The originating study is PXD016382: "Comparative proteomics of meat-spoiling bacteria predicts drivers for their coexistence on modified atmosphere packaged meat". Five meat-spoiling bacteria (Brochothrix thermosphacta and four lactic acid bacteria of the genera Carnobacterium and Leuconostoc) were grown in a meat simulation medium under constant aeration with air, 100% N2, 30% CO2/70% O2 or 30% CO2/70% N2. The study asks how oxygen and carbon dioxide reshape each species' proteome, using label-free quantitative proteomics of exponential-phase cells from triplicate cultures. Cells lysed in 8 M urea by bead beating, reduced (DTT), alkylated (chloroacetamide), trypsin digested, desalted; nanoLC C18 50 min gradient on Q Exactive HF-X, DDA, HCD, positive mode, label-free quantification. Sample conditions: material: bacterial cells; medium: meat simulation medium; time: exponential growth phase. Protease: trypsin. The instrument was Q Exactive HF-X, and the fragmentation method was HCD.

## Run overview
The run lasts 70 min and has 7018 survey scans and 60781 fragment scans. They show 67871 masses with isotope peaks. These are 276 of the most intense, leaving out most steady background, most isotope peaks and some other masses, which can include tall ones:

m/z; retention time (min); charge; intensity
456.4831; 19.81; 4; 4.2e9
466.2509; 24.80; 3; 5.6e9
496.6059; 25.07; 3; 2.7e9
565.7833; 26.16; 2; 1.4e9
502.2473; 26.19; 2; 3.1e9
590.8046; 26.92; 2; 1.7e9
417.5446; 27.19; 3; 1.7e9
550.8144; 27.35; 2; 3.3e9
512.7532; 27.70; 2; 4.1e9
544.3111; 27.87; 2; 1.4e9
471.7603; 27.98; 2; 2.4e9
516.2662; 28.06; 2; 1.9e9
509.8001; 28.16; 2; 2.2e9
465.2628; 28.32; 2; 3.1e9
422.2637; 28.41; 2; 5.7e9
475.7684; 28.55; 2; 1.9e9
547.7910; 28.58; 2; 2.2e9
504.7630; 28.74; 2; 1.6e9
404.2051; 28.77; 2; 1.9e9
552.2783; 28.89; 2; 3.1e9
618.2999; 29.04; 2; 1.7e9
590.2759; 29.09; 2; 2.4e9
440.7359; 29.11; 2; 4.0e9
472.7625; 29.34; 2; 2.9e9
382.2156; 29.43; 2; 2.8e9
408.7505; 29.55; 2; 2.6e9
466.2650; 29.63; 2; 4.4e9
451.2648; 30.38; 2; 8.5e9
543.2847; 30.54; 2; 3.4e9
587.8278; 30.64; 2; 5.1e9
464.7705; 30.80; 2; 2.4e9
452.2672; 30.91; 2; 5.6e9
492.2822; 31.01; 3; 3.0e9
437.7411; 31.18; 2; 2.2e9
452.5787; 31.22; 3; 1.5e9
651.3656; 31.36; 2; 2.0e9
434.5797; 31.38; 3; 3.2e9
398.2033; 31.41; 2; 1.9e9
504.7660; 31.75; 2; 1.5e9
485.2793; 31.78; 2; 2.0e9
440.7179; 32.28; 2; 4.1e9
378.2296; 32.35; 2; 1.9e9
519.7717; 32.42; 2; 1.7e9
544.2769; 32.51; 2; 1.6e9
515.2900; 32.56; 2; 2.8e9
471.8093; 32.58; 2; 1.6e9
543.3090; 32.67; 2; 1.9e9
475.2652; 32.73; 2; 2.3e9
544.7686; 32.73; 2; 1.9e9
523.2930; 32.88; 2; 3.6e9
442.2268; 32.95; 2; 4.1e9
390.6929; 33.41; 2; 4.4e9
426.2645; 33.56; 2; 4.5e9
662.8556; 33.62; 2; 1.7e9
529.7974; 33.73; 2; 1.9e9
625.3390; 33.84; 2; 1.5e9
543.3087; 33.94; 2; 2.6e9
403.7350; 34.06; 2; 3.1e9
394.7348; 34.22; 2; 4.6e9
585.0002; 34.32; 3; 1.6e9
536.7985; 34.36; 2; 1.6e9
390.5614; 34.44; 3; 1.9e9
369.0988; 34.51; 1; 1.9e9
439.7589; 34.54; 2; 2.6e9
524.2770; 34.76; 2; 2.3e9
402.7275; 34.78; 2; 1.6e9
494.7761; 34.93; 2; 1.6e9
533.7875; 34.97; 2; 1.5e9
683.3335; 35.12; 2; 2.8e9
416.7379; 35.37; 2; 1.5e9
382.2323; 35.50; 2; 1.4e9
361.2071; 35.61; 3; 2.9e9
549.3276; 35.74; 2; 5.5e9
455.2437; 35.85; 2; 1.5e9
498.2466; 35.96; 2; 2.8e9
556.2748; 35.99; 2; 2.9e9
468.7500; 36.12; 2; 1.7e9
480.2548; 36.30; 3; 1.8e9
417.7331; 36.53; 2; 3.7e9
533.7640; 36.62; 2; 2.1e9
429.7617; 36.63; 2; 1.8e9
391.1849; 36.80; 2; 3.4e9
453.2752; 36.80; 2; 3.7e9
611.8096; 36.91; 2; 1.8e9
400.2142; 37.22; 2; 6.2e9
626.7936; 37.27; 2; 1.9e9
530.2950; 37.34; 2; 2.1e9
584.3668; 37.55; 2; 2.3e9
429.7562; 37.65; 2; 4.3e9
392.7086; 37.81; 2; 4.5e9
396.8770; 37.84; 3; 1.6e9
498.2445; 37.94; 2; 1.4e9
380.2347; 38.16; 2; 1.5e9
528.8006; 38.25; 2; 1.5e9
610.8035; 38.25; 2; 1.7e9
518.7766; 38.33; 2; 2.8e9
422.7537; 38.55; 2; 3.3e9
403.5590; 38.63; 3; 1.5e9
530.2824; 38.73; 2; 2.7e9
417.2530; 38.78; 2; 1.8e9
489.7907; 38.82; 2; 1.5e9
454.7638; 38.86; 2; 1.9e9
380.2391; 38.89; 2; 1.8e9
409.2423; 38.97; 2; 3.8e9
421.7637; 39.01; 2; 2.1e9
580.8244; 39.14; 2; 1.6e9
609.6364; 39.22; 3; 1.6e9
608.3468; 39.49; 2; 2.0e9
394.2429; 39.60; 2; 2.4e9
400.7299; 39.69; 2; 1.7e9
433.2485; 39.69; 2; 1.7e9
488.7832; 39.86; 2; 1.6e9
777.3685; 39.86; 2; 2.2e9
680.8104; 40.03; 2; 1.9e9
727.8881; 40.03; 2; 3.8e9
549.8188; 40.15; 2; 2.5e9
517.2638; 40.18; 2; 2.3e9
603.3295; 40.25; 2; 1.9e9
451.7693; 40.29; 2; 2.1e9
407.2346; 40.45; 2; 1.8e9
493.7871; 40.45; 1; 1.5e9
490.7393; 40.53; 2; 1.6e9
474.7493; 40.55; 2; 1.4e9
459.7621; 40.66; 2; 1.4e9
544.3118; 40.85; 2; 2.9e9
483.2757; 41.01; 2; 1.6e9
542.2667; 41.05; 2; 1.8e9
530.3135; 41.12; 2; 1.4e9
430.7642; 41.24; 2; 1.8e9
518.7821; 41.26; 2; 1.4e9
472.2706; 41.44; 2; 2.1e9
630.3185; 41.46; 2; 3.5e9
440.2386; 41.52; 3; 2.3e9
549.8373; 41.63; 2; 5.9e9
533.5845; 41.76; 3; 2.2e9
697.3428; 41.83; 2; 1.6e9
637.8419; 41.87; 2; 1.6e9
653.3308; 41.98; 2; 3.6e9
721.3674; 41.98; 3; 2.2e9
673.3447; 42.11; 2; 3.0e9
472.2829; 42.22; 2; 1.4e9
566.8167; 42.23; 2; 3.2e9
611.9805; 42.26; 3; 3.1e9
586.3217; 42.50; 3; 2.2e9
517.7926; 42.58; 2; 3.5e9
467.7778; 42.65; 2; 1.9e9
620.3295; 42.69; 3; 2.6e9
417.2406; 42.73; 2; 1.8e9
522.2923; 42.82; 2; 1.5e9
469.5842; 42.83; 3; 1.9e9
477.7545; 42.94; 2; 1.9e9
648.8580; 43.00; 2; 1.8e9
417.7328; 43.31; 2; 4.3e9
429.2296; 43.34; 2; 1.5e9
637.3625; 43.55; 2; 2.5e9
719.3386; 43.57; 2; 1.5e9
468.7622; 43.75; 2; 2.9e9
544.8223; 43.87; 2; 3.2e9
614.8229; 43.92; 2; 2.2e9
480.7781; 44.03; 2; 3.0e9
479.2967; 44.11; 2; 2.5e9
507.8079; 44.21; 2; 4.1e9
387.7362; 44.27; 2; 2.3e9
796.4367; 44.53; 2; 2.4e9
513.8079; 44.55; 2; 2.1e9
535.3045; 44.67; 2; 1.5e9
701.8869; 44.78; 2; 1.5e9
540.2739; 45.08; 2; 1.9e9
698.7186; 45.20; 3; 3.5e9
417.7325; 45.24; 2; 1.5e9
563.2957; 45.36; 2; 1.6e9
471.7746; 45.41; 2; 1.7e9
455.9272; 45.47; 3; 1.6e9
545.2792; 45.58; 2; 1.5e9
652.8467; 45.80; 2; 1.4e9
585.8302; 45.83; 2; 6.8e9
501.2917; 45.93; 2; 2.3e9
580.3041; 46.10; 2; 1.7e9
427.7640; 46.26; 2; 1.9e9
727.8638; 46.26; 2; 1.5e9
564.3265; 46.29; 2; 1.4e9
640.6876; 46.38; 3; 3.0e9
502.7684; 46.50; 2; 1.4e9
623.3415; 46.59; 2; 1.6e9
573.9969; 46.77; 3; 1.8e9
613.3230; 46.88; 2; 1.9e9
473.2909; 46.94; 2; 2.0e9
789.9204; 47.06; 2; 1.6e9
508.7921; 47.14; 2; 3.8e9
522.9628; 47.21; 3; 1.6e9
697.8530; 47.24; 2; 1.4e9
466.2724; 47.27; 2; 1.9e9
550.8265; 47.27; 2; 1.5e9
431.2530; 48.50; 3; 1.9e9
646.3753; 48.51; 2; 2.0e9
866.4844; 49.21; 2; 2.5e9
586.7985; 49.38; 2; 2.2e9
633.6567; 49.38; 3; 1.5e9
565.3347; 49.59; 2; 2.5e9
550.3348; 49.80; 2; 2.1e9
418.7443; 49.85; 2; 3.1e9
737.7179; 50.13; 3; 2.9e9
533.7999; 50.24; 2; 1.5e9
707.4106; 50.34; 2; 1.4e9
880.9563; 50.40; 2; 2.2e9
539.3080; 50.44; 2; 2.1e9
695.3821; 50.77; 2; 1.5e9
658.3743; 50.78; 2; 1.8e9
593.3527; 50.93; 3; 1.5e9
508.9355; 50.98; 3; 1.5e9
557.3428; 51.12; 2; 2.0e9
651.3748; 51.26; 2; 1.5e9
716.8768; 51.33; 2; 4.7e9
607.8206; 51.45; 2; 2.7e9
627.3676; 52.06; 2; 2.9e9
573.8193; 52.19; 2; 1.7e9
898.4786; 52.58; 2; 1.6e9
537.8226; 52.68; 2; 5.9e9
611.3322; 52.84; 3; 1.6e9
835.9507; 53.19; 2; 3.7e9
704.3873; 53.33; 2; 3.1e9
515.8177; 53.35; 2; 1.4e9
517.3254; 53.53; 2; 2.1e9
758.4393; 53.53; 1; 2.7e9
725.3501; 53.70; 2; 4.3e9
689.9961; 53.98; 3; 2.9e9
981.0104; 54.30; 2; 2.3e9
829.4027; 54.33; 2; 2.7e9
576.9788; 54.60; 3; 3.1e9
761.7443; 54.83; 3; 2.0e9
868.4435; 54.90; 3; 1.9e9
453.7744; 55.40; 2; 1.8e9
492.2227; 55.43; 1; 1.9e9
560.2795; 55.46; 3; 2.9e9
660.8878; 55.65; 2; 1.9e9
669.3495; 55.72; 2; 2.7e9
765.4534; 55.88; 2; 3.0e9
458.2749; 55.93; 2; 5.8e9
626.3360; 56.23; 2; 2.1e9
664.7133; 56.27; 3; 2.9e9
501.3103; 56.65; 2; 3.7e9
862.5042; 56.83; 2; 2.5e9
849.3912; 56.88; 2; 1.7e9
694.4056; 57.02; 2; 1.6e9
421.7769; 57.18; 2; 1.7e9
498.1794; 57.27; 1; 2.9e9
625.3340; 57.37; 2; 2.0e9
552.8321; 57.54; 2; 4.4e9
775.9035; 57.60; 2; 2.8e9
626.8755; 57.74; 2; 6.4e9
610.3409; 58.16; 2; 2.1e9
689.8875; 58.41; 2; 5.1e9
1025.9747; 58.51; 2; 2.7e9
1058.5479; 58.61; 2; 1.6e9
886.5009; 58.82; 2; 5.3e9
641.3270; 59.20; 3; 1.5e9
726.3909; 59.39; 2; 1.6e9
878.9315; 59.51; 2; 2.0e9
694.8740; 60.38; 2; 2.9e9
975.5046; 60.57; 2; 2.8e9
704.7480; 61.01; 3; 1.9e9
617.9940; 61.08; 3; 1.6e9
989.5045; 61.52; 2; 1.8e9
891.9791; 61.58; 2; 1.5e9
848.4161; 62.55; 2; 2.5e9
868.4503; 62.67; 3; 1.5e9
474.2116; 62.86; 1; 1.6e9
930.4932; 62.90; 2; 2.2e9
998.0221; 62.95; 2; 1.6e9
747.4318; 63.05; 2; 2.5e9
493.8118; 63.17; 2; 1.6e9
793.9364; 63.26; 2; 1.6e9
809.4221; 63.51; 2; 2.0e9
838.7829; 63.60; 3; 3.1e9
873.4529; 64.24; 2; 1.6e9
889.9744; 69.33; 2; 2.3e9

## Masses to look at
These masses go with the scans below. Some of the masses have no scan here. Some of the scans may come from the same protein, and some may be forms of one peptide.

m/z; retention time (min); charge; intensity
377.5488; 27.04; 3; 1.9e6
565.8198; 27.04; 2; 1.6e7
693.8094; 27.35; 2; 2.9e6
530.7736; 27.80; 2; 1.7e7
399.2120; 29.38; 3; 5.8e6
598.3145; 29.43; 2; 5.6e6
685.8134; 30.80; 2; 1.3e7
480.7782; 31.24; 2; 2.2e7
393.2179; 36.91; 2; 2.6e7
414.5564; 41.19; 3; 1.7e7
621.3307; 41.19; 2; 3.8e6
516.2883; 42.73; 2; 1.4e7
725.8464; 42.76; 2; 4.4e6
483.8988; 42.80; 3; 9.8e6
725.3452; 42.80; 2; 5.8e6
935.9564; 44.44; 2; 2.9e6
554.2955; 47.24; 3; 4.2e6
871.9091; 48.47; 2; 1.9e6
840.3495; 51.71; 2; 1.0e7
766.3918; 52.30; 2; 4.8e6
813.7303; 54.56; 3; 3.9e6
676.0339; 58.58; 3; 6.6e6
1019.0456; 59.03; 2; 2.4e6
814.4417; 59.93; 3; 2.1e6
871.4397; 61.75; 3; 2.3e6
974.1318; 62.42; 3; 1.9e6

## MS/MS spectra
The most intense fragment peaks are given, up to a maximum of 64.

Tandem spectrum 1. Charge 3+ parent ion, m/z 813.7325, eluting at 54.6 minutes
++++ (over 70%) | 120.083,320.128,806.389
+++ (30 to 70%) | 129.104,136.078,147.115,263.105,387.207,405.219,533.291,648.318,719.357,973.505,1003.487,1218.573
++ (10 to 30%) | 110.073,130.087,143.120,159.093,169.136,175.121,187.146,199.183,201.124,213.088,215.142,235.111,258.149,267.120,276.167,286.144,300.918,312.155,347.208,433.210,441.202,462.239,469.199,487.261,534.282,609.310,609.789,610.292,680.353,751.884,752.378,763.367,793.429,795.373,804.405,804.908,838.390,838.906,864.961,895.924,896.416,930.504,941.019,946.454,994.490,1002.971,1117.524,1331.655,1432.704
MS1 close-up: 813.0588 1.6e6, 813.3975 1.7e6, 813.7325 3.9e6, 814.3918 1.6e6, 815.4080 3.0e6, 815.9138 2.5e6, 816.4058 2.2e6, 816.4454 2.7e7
Putative peptide: VPDIDLNFSGDYQPIAHNYMK selected as M+2 [50%]
From: DNA polymerase III PolC-type (polC, A0AB35G065), if the peptide is right
Matched peaks:
110.073 → immonium H
120.083 → immonium F
130.087 → y1-NH3+
136.078 → immonium Y
147.115 → y1+
169.136 → a2+
312.155 → b3+
763.367 → y6+
973.505 → y8+

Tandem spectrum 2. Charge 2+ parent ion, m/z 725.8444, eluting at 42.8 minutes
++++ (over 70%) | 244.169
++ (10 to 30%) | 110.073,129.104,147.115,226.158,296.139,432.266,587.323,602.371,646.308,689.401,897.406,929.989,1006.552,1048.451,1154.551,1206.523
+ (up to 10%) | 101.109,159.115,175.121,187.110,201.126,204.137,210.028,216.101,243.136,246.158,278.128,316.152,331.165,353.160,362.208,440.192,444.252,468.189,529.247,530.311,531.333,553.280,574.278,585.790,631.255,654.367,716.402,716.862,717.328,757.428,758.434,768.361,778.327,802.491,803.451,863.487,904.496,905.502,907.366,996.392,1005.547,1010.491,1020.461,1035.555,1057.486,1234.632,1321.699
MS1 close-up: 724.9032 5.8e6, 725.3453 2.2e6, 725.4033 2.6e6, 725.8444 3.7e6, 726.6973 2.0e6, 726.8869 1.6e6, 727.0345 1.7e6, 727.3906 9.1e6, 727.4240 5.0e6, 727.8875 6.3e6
Putative peptide: SAHGDYFELADPK selected as M+1 [99%]
From: DNA polymerase III PolC-type (polC, A0AB35G065)
Matched peaks:
101.109 → immonium K
110.073 → immonium H
129.104 → y1-H2O+
147.115 → y1+
226.158 → y2-H2O+
244.169 → y2+
278.128 → b3-H2O+
296.139 → b3+
353.160 → b4+
440.192 → a5+
468.189 → b5+
631.255 → b6+
646.308 → y11++
778.327 → b7+
907.366 → b8+
1020.461 → b9+
1154.551 → y10+
1206.523 → b11+

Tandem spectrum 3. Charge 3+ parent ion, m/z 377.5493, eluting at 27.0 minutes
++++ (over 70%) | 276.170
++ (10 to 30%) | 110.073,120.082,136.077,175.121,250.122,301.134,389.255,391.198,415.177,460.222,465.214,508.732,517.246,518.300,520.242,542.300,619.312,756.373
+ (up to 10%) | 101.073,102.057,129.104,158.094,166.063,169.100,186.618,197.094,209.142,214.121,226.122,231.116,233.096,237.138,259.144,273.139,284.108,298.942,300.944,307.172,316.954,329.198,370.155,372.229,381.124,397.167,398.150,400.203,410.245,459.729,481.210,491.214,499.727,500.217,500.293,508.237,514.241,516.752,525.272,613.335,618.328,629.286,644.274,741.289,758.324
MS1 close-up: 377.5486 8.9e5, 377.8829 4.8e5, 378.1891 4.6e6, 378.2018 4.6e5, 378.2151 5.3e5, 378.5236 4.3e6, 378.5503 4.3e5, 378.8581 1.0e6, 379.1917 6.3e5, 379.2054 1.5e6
Putative peptide: KIANDAEITR [99%]
From: DNA polymerase III PolC-type (polC, A0AB35G065)
Matched peaks:
102.057 → immonium E
158.094 → y1-NH3+
175.121 → y1+
186.618 → y3-NH3++
259.144 → y2-NH3+
276.170 → y2+
307.172 → b6++
372.229 → y3-NH3+
389.255 → y3+
410.245 → b4-NH3+
500.293 → y4-H2O+
518.300 → y4+
525.272 → b5-NH3+
542.300 → b5+
613.335 → b6+

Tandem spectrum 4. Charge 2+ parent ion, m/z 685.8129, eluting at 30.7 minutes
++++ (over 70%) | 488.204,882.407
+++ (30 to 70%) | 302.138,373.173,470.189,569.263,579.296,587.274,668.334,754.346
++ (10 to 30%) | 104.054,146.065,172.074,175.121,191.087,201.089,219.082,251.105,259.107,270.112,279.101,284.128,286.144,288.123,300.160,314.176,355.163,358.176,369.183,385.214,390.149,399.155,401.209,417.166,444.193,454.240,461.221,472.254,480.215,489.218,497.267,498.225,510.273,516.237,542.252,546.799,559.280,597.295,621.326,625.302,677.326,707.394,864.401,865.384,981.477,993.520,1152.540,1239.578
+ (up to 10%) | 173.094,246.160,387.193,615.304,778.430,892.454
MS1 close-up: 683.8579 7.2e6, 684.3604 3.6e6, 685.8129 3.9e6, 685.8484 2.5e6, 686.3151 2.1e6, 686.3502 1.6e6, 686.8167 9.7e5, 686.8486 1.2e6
Putative peptide: MSGNVQEDTYAR [99%]
From: DNA polymerase III PolC-type (polC, A0AB35G065)
Matched peaks:
104.054 → immonium M
175.121 → y1+
191.087 → a2+
219.082 → b2+
246.160 → y2+
259.107 → internal SGN
358.176 → internal SGNV
390.149 → b4+
461.221 → a5+
489.218 → b5+
510.273 → y4+
625.302 → y5+
754.346 → y6+
864.401 → y7-H2O+
865.384 → y7-NH3+
882.407 → y7+
981.477 → y8+
1152.540 → y10+
1239.578 → y11+
Probably co-isolated: DYVTNAKPSGYR (2+, m/z 685.85): b2+ 279.101, y5+ 579.296, y6+ 707.394, y7+ 778.430, y9+ 993.520

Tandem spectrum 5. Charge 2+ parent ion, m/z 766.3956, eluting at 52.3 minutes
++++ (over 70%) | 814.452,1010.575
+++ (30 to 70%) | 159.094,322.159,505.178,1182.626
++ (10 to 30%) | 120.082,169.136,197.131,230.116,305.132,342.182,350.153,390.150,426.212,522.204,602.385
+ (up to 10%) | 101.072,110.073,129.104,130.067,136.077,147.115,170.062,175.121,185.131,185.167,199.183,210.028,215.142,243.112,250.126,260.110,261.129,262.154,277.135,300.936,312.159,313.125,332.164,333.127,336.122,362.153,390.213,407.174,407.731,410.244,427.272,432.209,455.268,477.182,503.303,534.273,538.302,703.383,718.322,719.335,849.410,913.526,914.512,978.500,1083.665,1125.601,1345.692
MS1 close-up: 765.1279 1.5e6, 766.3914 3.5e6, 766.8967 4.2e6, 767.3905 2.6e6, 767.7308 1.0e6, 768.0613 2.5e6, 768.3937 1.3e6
Putative peptide: WYGDPVPDVIQSR [90%]
From: DNA polymerase III PolC-type (polC, A0AB35G065)
Matched peaks:
101.072 → immonium Q
136.077 → immonium Y
159.094 → immonium W
169.136 → internal PV-CO
175.121 → y1+
197.131 → internal PV
262.154 → y2+
312.159 → internal DPV
322.159 → a2+
336.122 → internal YGD
350.153 → b2+
390.213 → y3+
407.174 → b3+
407.731 → y7++
503.303 → y4+
522.204 → b4+
718.322 → b6+
814.452 → y7+
913.526 → y8+
1010.575 → y9+
1125.601 → y10+
1182.626 → y11+
1345.692 → y12+

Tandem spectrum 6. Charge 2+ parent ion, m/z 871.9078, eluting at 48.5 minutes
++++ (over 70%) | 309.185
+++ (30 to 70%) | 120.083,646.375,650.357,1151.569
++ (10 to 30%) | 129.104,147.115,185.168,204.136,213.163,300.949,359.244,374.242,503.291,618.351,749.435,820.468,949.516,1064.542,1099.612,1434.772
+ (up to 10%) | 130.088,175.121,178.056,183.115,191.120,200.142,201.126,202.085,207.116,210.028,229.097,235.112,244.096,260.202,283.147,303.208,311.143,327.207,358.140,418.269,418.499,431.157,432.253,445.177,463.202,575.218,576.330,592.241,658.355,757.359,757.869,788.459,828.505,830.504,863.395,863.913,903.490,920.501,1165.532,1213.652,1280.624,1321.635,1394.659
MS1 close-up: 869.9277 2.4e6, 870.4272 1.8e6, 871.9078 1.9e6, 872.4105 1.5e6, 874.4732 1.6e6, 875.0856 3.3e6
Putative peptide: FSNNESDEAVFENLK [99%]
From: DNA polymerase III PolC-type (polC, A0AB35G065)
Matched peaks:
120.083 → immonium F
129.104 → y1-H2O+
130.088 → y1-NH3+
147.115 → y1+
207.116 → a2+
235.112 → b2+
260.202 → y2+
358.140 → internal NNE
374.242 → y3+
445.177 → internal SNNE
463.202 → b4+
503.291 → y4+
575.218 → b5-NH3+
592.241 → b5+
650.357 → y5+
749.435 → y6+
820.468 → y7+
863.395 → parent-NH3++
949.516 → y8+
1064.542 → y9+
1151.569 → y10+
1280.624 → y11+
1394.659 → y12+

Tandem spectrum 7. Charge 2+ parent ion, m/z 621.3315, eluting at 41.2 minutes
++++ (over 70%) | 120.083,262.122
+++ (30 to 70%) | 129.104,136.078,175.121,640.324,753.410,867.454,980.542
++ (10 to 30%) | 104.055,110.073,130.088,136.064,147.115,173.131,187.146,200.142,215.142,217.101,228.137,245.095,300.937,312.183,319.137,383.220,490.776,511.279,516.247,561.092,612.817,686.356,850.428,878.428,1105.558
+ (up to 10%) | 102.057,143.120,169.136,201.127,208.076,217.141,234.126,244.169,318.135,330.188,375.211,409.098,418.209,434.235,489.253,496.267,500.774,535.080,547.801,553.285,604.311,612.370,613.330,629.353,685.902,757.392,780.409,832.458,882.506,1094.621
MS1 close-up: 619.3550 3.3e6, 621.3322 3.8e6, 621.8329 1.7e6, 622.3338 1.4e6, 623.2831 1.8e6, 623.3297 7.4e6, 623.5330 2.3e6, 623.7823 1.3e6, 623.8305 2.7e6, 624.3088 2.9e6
Putative peptide: FNINLEQAHR [99%]
From: DNA polymerase III PolC-type (polC, A0AB35G065)
Matched peaks:
102.057 → immonium E
110.073 → immonium H
120.083 → immonium F
175.121 → y1+
200.142 → internal NI-CO
228.137 → internal NI
234.126 → a2+
245.095 → b2-NH3+
262.122 → b2+
312.183 → y2+
375.211 → b3+
383.220 → y3+
434.235 → y7++
489.253 → b4+
490.776 → y8++
511.279 → y4+
547.801 → y9++
612.817 → parent-NH3++
640.324 → y5+
753.410 → y6+
850.428 → y7-NH3+
867.454 → y7+
980.542 → y8+

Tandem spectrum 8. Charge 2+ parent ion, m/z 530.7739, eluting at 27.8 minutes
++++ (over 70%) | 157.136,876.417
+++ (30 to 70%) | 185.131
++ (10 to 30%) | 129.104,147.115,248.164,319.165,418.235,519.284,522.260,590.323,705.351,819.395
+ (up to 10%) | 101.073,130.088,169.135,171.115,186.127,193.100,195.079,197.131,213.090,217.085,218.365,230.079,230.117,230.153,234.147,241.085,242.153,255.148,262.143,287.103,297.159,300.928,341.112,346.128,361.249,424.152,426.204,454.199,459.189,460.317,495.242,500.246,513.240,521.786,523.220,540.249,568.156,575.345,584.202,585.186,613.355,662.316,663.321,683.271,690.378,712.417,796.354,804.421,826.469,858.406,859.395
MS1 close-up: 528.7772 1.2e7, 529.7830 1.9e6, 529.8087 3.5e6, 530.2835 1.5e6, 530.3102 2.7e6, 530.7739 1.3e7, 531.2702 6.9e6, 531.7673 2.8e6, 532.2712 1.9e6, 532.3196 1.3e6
Putative peptide: ALGNDATVGDK [99%]
From: a variant or close relative of DNA polymerase III PolC-type (polC, A0AB35G065)
Matched peaks:
129.104 → y1-H2O+
130.088 → y1-NH3+
147.115 → y1+
157.136 → a2+
171.115 → internal LG
185.131 → b2+
230.079 → internal ND
242.153 → b3+
262.143 → y2+
287.103 → internal GND
319.165 → y3+
418.235 → y4+
454.199 → b5-NH3+
519.284 → y5+
522.260 → parent-NH3++
590.323 → y6+
705.351 → y7+
819.395 → y8+
858.406 → y9-H2O+
859.395 → y9-NH3+
876.417 → y9+
Probably co-isolated: QENDDVITK (2+, m/z 531.27): y2+ 248.164, y3+ 361.249, y4+ 460.317, y5+ 575.345, y6+ 690.378, y7+ 804.421

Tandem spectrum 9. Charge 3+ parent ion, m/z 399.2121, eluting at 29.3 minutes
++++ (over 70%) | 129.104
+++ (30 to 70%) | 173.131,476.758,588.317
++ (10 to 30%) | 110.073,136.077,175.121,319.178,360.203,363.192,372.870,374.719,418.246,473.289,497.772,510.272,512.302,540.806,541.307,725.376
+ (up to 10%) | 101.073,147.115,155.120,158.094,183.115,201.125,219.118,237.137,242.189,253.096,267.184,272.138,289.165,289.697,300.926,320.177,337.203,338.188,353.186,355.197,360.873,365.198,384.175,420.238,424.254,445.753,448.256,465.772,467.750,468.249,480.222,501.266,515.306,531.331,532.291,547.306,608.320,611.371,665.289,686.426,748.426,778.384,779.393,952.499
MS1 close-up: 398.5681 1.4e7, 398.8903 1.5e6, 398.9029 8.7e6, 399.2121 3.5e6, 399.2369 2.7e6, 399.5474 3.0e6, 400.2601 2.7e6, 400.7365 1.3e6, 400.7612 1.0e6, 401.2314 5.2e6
Putative peptide: SNKDGYLVGSR [90%]
From: DNA polymerase III PolC-type (polC, A0AB35G065)
Matched peaks:
136.077 → immonium Y
158.094 → y1-NH3+
175.121 → y1+
319.178 → y3+
418.246 → y4+
497.772 → y9++
531.331 → y5+
665.289 → b6+
778.384 → b7+
Probably co-isolated: LKGGLHDLANR (3+, m/z 398.57): b2+ 242.189, y2+ 289.165, y3+ 360.203, y4+ 473.289, y5+ 588.317, y6+ 725.376

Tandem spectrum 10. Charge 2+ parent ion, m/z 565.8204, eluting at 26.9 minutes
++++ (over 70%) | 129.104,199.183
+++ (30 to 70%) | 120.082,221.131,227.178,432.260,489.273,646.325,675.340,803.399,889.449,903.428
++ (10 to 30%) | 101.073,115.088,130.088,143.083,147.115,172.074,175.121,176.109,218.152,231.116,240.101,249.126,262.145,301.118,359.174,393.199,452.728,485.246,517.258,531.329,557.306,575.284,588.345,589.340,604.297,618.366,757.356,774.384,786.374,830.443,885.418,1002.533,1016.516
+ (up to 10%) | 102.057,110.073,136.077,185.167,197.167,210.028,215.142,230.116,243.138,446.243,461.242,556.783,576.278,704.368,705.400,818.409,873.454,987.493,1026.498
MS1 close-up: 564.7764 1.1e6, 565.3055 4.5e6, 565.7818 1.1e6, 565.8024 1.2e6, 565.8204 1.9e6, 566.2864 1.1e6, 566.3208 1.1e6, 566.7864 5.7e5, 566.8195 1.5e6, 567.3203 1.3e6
Putative peptide: KIANDAEITR [90%]
From: DNA polymerase III PolC-type (polC, A0AB35G065)
Matched peaks:
102.057 → immonium E
175.121 → y1+
557.306 → parent-NH3++
589.340 → y5+
704.368 → y6+
818.409 → y7+
889.449 → y8+
1002.533 → y9+
Probably co-isolated: NGENQVGDVAK (2+, m/z 565.78): y1+ 147.115, b2+ 172.074, y2+ 218.152, b3+ 301.118, y5+ 489.273, y6+ 588.345, y8+ 830.443, y10+ 1016.516

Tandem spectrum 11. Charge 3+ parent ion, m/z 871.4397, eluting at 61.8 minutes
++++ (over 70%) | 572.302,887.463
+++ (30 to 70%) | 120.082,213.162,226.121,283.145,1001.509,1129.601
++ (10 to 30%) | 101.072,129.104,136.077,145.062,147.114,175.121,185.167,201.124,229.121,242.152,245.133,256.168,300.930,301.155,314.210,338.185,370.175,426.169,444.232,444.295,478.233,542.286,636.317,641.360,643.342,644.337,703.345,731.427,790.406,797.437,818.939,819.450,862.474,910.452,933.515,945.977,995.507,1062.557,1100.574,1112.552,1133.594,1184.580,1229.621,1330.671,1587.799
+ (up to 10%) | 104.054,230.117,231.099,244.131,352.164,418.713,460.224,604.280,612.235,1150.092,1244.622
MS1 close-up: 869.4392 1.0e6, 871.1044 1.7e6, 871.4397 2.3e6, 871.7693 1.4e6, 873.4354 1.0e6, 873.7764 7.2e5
Putative peptide: GSVGSSFVATMSGITEVNPFAPHYR selected as M+1 [99%]
From: DNA polymerase III PolC-type (polC, A0AB35G065)
Matched peaks:
104.054 → immonium M
120.082 → immonium F
136.077 → immonium Y
145.062 → b2+
175.121 → y1+
201.124 → internal EV-CO
226.121 → b3-H2O+
229.121 → internal EV
231.099 → internal TE
244.131 → b3+
245.133 → internal PF
283.145 → b4-H2O+
301.155 → b4+
338.185 → y2+
370.175 → b5-H2O+
444.232 → y7++
542.286 → y9-NH3++
572.302 → y4+
604.280 → b7-H2O+
643.342 → y5+
703.345 → b8-H2O+
790.406 → y6+
887.463 → y7+
910.452 → y16++
945.977 → y17++
995.507 → y18++
1001.509 → y8+
1100.574 → y9+
1112.552 → y20++
1184.580 → y22++
1229.621 → y10+
1330.671 → y11+
1587.799 → y14+

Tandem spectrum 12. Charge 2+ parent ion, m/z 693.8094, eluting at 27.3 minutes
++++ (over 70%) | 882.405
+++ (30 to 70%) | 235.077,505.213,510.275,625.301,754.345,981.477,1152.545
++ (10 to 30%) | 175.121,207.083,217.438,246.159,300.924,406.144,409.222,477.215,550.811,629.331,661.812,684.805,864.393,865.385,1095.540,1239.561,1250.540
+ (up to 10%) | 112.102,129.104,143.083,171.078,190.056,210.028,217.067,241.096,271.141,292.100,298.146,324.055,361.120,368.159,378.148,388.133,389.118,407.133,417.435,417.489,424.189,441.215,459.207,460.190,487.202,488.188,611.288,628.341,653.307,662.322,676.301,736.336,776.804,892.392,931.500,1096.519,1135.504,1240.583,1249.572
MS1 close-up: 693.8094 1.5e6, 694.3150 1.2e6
Against scan 4, this peptide measures about 15.99 Da heavier. Shared peaks include scan 4's y1+, y2+, y4+, y5+, y6+, y7+, y8+ and y10+. Moved by the same mass: scan 4's b2+ to 235.077, b4+ to 406.144, b5+ to 505.213.
Putative peptide: M[Oxidation]SGNVQEDTYAR [99%]
From: DNA polymerase III PolC-type (polC, A0AB35G065)
Matched peaks:
171.078 → b2-CH4SO+
175.121 → y1+
207.083 → a2+
217.067 → b2-H2O+
235.077 → b2+
246.159 → y2+
271.141 → internal GNV
292.100 → b3+
378.148 → a4+
388.133 → b4-H2O+
389.118 → b4-NH3+
406.144 → b4+
409.222 → y3+
441.215 → b5-CH4SO+
477.215 → a5+
487.202 → b5-H2O+
488.188 → b5-NH3+
505.213 → b5+
510.275 → y4+
611.288 → y11-H2O++
625.301 → y5+
661.812 → parent-CH4SO++
684.805 → parent-H2O++
736.336 → y6-H2O+
754.345 → y6+
864.393 → y7-H2O+
865.385 → y7-NH3+
882.405 → y7+
981.477 → y8+
1135.504 → y10-NH3+
1152.545 → y10+

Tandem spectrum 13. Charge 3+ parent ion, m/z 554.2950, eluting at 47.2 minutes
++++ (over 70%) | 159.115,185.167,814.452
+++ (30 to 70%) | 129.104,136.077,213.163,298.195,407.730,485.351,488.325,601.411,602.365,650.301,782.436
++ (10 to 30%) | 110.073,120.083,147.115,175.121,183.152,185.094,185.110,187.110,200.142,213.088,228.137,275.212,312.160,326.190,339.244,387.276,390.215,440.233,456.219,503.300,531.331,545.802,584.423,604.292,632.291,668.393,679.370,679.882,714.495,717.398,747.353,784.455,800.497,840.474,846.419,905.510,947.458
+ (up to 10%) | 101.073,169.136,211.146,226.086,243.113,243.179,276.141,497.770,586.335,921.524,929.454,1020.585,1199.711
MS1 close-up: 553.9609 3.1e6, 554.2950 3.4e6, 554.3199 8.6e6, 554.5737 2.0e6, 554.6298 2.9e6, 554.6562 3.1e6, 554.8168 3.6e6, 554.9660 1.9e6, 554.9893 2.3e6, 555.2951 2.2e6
Putative peptide: KWYGDPVPDVIQSR selected as M+1 [99%]
From: DNA polymerase III PolC-type (polC, A0AB35G065)
Matched peaks:
101.073 → immonium Q
136.077 → immonium Y
175.121 → y1+
312.160 → internal DPV
390.215 → y3+
407.730 → y7++
503.300 → y4+
602.365 → y5+
632.291 → b5-H2O+
650.301 → b5+
717.398 → y6+
747.353 → b6+
814.452 → y7+
846.419 → b7+

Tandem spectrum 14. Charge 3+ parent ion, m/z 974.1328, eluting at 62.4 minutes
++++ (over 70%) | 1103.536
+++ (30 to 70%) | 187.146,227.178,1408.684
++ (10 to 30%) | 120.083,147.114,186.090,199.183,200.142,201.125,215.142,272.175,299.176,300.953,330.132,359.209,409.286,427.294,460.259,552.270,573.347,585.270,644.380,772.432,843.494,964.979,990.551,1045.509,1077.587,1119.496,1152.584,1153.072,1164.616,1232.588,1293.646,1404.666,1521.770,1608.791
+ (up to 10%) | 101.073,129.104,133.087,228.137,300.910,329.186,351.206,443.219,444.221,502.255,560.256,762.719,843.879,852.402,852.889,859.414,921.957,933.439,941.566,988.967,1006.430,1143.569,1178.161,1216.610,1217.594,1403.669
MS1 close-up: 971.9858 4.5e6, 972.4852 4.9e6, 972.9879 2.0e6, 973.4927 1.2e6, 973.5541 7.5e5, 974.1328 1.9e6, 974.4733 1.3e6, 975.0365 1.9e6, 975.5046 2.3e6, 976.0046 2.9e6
Putative peptide: ADPNHPNEMLIGDGQNIPFETFMGFK selected as M+1 [75%]; else ADPNHPNEMLIGDGQN[Deamidated]IPFETFMGFK [10%]
Deamidation and a 13C precursor both add about 1 Da.
From: DNA polymerase III PolC-type (polC, A0AB35G065)
Matched peaks (top candidate):
101.073 → immonium Q
120.083 → immonium F
129.104 → y1-H2O+
147.114 → y1+
351.206 → y3+
552.270 → y9++
560.256 → b10++
843.879 → b16-NH3++
859.414 → y7+
1006.430 → b9+
1103.536 → y9+
1119.496 → b10+
1216.610 → y10+
1232.588 → b11+

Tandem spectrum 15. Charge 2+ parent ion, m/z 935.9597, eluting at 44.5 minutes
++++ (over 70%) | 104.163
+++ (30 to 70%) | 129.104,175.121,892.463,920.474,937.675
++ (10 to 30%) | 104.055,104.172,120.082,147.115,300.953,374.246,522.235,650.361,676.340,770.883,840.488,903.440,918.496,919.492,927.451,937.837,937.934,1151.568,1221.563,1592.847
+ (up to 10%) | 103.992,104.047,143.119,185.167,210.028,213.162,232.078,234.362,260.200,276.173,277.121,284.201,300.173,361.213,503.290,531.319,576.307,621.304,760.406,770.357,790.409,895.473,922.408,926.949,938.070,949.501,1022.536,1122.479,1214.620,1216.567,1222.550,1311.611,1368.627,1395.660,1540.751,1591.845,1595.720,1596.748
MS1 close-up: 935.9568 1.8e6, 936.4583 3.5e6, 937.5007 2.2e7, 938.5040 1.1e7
Compared with scan 6, this peptide measures about 128.10 Da heavier. Recurring here: scan 6's y1+, y2+, y3+, y4+, y5+, y8+ and y10+.
Putative peptide: KFSNNESDEAVFENLK [90%]
From: DNA polymerase III PolC-type (polC, A0AB35G065)
Matched peaks:
120.082 → immonium F
129.104 → y1-H2O+
147.115 → y1+
260.200 → y2+
276.173 → b2+
374.246 → y3+
503.290 → y4+
650.361 → y5+
922.408 → b8+
926.949 → parent-H2O++
927.451 → parent-NH3++
949.501 → y8+
1122.479 → b10+
1151.568 → y10+
1221.563 → b11+
1368.627 → b12+
1595.720 → y14+

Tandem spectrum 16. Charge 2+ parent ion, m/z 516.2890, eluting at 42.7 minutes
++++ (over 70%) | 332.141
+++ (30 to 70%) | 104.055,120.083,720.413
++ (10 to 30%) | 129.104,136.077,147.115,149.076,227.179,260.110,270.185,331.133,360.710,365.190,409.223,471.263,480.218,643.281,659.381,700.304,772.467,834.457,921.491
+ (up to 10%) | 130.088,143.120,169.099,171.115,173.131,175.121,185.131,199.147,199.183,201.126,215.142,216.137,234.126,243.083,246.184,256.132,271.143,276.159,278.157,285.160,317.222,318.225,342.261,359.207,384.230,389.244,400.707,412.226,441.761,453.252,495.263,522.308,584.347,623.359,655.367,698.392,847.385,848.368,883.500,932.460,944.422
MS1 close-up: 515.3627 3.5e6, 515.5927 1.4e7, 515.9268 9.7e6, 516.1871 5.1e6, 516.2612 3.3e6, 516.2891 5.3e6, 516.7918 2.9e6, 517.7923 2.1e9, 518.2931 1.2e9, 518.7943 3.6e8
Putative peptide: MQLGNVIEK [99%]
From: DNA polymerase III PolC-type (polC, A0AB35G065)
Matched peaks:
104.055 → immonium M
129.104 → y1-H2O+
130.088 → y1-NH3+
147.115 → y1+
243.083 → b2-NH3+
260.110 → b2+
271.143 → internal GNV
276.159 → y2+
285.160 → internal LGN
384.230 → internal LGNV
389.244 → y3+
441.761 → y8-H2O++
584.347 → y5-H2O+
659.381 → y6+
772.467 → y7+
883.500 → y8-NH3+

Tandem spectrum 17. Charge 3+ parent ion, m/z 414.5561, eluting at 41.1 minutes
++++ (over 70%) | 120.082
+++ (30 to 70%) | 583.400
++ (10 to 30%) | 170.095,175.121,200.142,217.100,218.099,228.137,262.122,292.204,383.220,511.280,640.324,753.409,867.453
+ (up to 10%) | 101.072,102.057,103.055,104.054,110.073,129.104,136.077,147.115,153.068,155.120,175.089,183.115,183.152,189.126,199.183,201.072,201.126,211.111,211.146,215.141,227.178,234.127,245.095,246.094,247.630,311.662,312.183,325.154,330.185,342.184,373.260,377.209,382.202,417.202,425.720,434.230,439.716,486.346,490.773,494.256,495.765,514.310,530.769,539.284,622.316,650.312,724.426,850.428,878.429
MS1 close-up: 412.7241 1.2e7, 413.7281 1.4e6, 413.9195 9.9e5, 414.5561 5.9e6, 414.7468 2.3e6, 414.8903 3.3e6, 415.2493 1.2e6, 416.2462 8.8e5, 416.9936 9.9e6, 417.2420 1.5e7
The same neutral mass as scan 7, in a different charge state and at about the same time. The peaks in common include scan 7's y2+, y3+, y4+, y5+, y6+, y7+, y7++ and y8++.
Putative peptide: FNINLEQAHR [99%]
From: DNA polymerase III PolC-type (polC, A0AB35G065)
Matched peaks:
101.072 → immonium Q
102.057 → immonium E
110.073 → immonium H
120.082 → immonium F
175.121 → y1+
200.142 → internal NI-CO
228.137 → internal NI
234.127 → a2+
245.095 → b2-NH3+
247.630 → y4-NH3++
262.122 → b2+
311.662 → y5-H2O++
312.183 → y2+
342.184 → internal NIN
377.209 → y6++
383.220 → y3+
425.720 → y7-NH3++
434.230 → y7++
490.773 → y8++
494.256 → y4-NH3+
511.280 → y4+
539.284 → y9-NH3++
622.316 → y5-H2O+
640.324 → y5+
753.409 → y6+
850.428 → y7-NH3+
867.453 → y7+

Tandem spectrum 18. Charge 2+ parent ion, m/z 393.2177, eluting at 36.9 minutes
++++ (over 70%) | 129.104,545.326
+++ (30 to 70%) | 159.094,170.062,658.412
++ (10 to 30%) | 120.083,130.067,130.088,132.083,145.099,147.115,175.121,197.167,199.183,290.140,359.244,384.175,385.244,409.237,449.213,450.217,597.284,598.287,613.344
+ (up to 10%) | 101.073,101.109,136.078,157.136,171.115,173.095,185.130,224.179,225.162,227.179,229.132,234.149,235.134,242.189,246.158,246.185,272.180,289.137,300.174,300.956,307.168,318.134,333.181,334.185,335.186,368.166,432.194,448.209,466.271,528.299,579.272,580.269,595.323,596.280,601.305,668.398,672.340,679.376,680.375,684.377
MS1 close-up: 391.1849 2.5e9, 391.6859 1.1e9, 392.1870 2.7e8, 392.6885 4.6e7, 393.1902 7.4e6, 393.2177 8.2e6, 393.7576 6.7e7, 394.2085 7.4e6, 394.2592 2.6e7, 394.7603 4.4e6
Putative peptide: TAFGYVK [90%]
From: DNA polymerase III PolC-type (polC, A0AB35G065)
Matched peaks:
101.109 → immonium K
120.083 → immonium F
129.104 → y1-H2O+
130.088 → y1-NH3+
136.078 → immonium Y
145.099 → a2+
147.115 → y1+
173.095 → b2+
246.185 → y2+
307.168 → y5++
334.185 → y6-NH3++
466.271 → y4+
613.344 → y5+
684.377 → y6+

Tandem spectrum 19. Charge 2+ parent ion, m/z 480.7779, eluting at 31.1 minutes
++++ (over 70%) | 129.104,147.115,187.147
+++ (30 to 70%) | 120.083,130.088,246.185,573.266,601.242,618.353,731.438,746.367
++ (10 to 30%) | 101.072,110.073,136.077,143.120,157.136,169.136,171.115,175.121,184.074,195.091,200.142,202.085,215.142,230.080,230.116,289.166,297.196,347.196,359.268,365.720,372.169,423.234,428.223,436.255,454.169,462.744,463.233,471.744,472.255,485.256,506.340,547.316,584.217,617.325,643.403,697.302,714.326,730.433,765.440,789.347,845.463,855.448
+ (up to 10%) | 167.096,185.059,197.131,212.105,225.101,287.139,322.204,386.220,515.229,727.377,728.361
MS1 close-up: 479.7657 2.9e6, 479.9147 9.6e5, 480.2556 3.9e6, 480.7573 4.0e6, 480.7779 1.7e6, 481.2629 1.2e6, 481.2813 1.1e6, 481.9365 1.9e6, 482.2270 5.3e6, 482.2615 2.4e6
Putative peptide: AGTIATVAEK [99%]
From: DNA polymerase III PolC-type (polC, A0AB35G065)
Matched peaks:
101.072 → a2+
129.104 → y1-H2O+
130.088 → y1-NH3+
147.115 → y1+
212.105 → b3-H2O+
230.116 → b3+
347.196 → y3+
436.255 → y9-H2O++
547.316 → y5+
618.353 → y6+
731.438 → y7+
Probably co-isolated: NDSHFIVK (2+, m/z 480.26): b2+ 230.080, y2+ 246.185, y3+ 359.268, y4+ 506.340, b5+ 601.242, y5+ 643.403, b6+ 714.326, y6+ 730.433, y7+ 845.463

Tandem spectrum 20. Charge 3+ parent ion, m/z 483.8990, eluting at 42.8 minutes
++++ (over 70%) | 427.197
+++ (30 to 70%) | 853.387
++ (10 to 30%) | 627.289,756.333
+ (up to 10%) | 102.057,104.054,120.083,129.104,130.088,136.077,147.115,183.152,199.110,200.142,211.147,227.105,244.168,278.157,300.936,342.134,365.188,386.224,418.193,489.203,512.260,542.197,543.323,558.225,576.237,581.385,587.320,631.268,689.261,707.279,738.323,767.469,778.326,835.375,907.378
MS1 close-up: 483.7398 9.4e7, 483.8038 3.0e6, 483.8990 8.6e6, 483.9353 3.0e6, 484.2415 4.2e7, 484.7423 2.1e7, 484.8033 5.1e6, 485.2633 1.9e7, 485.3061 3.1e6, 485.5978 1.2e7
Putative peptide: SAHGDYFELADPK [90%]
From: DNA polymerase III PolC-type (polC, A0AB35G065)
Matched peaks:
102.057 → immonium E
120.083 → immonium F
129.104 → y1-H2O+
130.088 → y1-NH3+
136.077 → immonium Y
147.115 → y1+
244.168 → y2+
543.323 → y5+
778.326 → b7+

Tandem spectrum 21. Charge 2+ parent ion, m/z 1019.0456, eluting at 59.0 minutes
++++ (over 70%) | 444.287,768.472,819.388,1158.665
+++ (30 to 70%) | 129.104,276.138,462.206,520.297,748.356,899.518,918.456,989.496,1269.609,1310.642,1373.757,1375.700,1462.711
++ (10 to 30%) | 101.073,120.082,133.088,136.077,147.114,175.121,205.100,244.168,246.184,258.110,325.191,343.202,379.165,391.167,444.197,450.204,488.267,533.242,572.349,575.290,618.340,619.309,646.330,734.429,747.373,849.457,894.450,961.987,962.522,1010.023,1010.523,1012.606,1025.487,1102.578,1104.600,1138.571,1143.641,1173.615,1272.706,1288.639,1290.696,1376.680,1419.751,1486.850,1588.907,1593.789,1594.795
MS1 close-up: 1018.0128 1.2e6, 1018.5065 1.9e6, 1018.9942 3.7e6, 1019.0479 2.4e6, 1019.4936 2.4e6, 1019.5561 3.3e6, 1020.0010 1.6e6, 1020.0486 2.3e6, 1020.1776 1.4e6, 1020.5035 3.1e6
Putative peptide: YSQATITNPVIDTLPFTR [99%]
From: DNA polymerase III PolC-type (polC, A0AB35G065)
Matched peaks:
101.073 → immonium Q
120.082 → immonium F
136.077 → immonium Y
175.121 → y1+
379.165 → b3+
450.204 → b4+
520.297 → y4+
533.242 → b5-H2O+
646.330 → b6-H2O+
734.429 → y6+
747.373 → b7-H2O+
748.356 → b7-NH3+
849.457 → y7+
1010.523 → parent-NH3++
1158.665 → y10+
1272.706 → y11+
1373.757 → y12+
1486.850 → y13+
Probably co-isolated: GFAADISSDALAVAEMNAQR (2+, m/z 1018.99): b2+ 205.100, b3+ 276.138, b5+ 462.206, b6+ 575.290, y5+ 619.309, y7+ 819.388, y8+ 918.456, y9+ 989.496, y10+ 1102.578, y11+ 1173.615, y12+ 1288.639, y14+ 1462.711

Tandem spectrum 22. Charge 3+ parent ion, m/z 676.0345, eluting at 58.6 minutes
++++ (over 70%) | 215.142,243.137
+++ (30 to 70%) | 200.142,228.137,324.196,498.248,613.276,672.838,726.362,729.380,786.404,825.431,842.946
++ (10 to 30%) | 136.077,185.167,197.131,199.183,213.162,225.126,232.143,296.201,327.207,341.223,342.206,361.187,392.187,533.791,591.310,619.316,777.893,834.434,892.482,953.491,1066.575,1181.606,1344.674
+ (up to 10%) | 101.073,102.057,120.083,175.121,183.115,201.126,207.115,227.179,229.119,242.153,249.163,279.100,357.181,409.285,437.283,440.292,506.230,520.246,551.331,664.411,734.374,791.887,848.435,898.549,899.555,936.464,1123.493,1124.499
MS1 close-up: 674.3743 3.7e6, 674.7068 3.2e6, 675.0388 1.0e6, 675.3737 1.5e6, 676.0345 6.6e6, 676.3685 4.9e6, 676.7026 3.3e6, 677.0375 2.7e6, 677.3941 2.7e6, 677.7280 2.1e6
Putative peptide: ELVLNIYDLQVIDHEGR [99%]
From: DNA polymerase III PolC-type (polC, A0AB35G065)
Matched peaks:
101.073 → immonium Q
102.057 → a1+
136.077 → immonium Y
175.121 → y1+
185.167 → internal LV-CO
200.142 → internal LN-CO
201.126 → internal DL-CO
213.162 → internal LV
215.142 → a2+
225.126 → b2-H2O+
228.137 → internal LN
229.119 → internal DL
232.143 → y2+
242.153 → internal LQ
243.137 → b2+
279.100 → internal YD
324.196 → b3-H2O+
327.207 → internal VLN
341.223 → internal LNI
342.206 → b3+
357.181 → internal DLQ
361.187 → y3+
392.187 → internal IYD
437.283 → b4-H2O+
440.292 → internal LVLN
498.248 → y4+
506.230 → internal NIYD
520.246 → internal YDLQ
533.791 → y9++
591.310 → y10++
613.276 → y5+
664.411 → b6-H2O+
672.838 → y11++
726.362 → y6+
729.380 → y12++
777.893 → y13-NH3++
786.404 → y13++
825.431 → y7+
834.434 → y14-NH3++
842.946 → y14++
892.482 → y15++
936.464 → y8-NH3+
953.491 → y8+
1066.575 → y9+
1181.606 → y10+
1344.674 → y11+

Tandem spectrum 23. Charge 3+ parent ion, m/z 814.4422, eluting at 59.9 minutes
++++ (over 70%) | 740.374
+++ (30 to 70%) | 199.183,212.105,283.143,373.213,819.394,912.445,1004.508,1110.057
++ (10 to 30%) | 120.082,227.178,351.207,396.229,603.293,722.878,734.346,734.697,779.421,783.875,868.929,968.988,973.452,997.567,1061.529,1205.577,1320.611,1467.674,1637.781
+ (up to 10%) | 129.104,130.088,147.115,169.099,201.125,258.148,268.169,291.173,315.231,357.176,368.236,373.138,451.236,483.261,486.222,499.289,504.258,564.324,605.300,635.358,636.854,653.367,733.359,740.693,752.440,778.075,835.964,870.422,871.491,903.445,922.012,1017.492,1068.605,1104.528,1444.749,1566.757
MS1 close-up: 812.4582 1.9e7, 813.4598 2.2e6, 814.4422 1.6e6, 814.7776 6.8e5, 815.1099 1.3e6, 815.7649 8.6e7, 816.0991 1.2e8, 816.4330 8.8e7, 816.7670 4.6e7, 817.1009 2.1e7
Putative peptide: IDQELTAIIGN[Deamidated]GFAPHYIIAQR [85%]
From: DNA polymerase III PolC-type (polC, A0AB35G065)
Matched peaks:
120.082 → immonium F
201.125 → a2+
373.138 → internal DQE
486.222 → b4+
499.289 → y8++
636.854 → y11++
722.878 → y13++
779.421 → y14++
835.964 → y15++
871.491 → y16++
922.012 → y17++
997.567 → b9+
1068.605 → y9+
1444.749 → b14+

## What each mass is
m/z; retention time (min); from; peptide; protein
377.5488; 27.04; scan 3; KIANDAEITR; polC
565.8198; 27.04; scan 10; KIANDAEITR; polC
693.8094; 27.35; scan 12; M[Oxidation]SGNVQEDTYAR; polC
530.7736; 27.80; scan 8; ALGNDATVGDK; a variant or close relative of polC
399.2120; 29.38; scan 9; SNKDGYLVGSR; polC
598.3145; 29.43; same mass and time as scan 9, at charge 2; SNKDGYLVGSR; polC
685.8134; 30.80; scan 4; MSGNVQEDTYAR; polC
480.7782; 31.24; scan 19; AGTIATVAEK; polC
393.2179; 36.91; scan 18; TAFGYVK; polC
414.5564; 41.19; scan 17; FNINLEQAHR; polC
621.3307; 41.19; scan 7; FNINLEQAHR; polC
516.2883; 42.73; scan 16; MQLGNVIEK; polC
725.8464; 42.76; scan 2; SAHGDYFELADPK selected as M+1; polC
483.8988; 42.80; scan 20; SAHGDYFELADPK; polC
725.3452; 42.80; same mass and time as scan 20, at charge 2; SAHGDYFELADPK; polC
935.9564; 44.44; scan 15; KFSNNESDEAVFENLK; polC
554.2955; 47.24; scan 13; KWYGDPVPDVIQSR selected as M+1; polC
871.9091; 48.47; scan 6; FSNNESDEAVFENLK; polC
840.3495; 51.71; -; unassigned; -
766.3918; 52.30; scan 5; WYGDPVPDVIQSR; polC
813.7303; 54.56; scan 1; VPDIDLNFSGDYQPIAHNYMK selected as M+2 (uncertain); polC, if the peptide is right
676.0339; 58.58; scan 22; ELVLNIYDLQVIDHEGR; polC
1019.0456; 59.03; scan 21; YSQATITNPVIDTLPFTR; polC
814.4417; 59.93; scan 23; IDQELTAIIGN[Deamidated]GFAPHYIIAQR; polC
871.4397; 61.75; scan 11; GSVGSSFVATMSGITEVNPFAPHYR selected as M+1; polC
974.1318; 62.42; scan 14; ADPNHPNEMLIGDGQNIPFETFMGFK selected as M+1 (uncertain); polC

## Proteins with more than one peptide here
- Scans 2, 3, 4, 5, 6, 7, 8, 9, 10, 11, 12, 13, 14, 15, 16, 17, 18, 19, 20, 21, 22 and 23: 18 peptides of DNA polymerase III PolC-type (polC, A0AB35G065) or of its close relatives. Scan 1 may belong here too.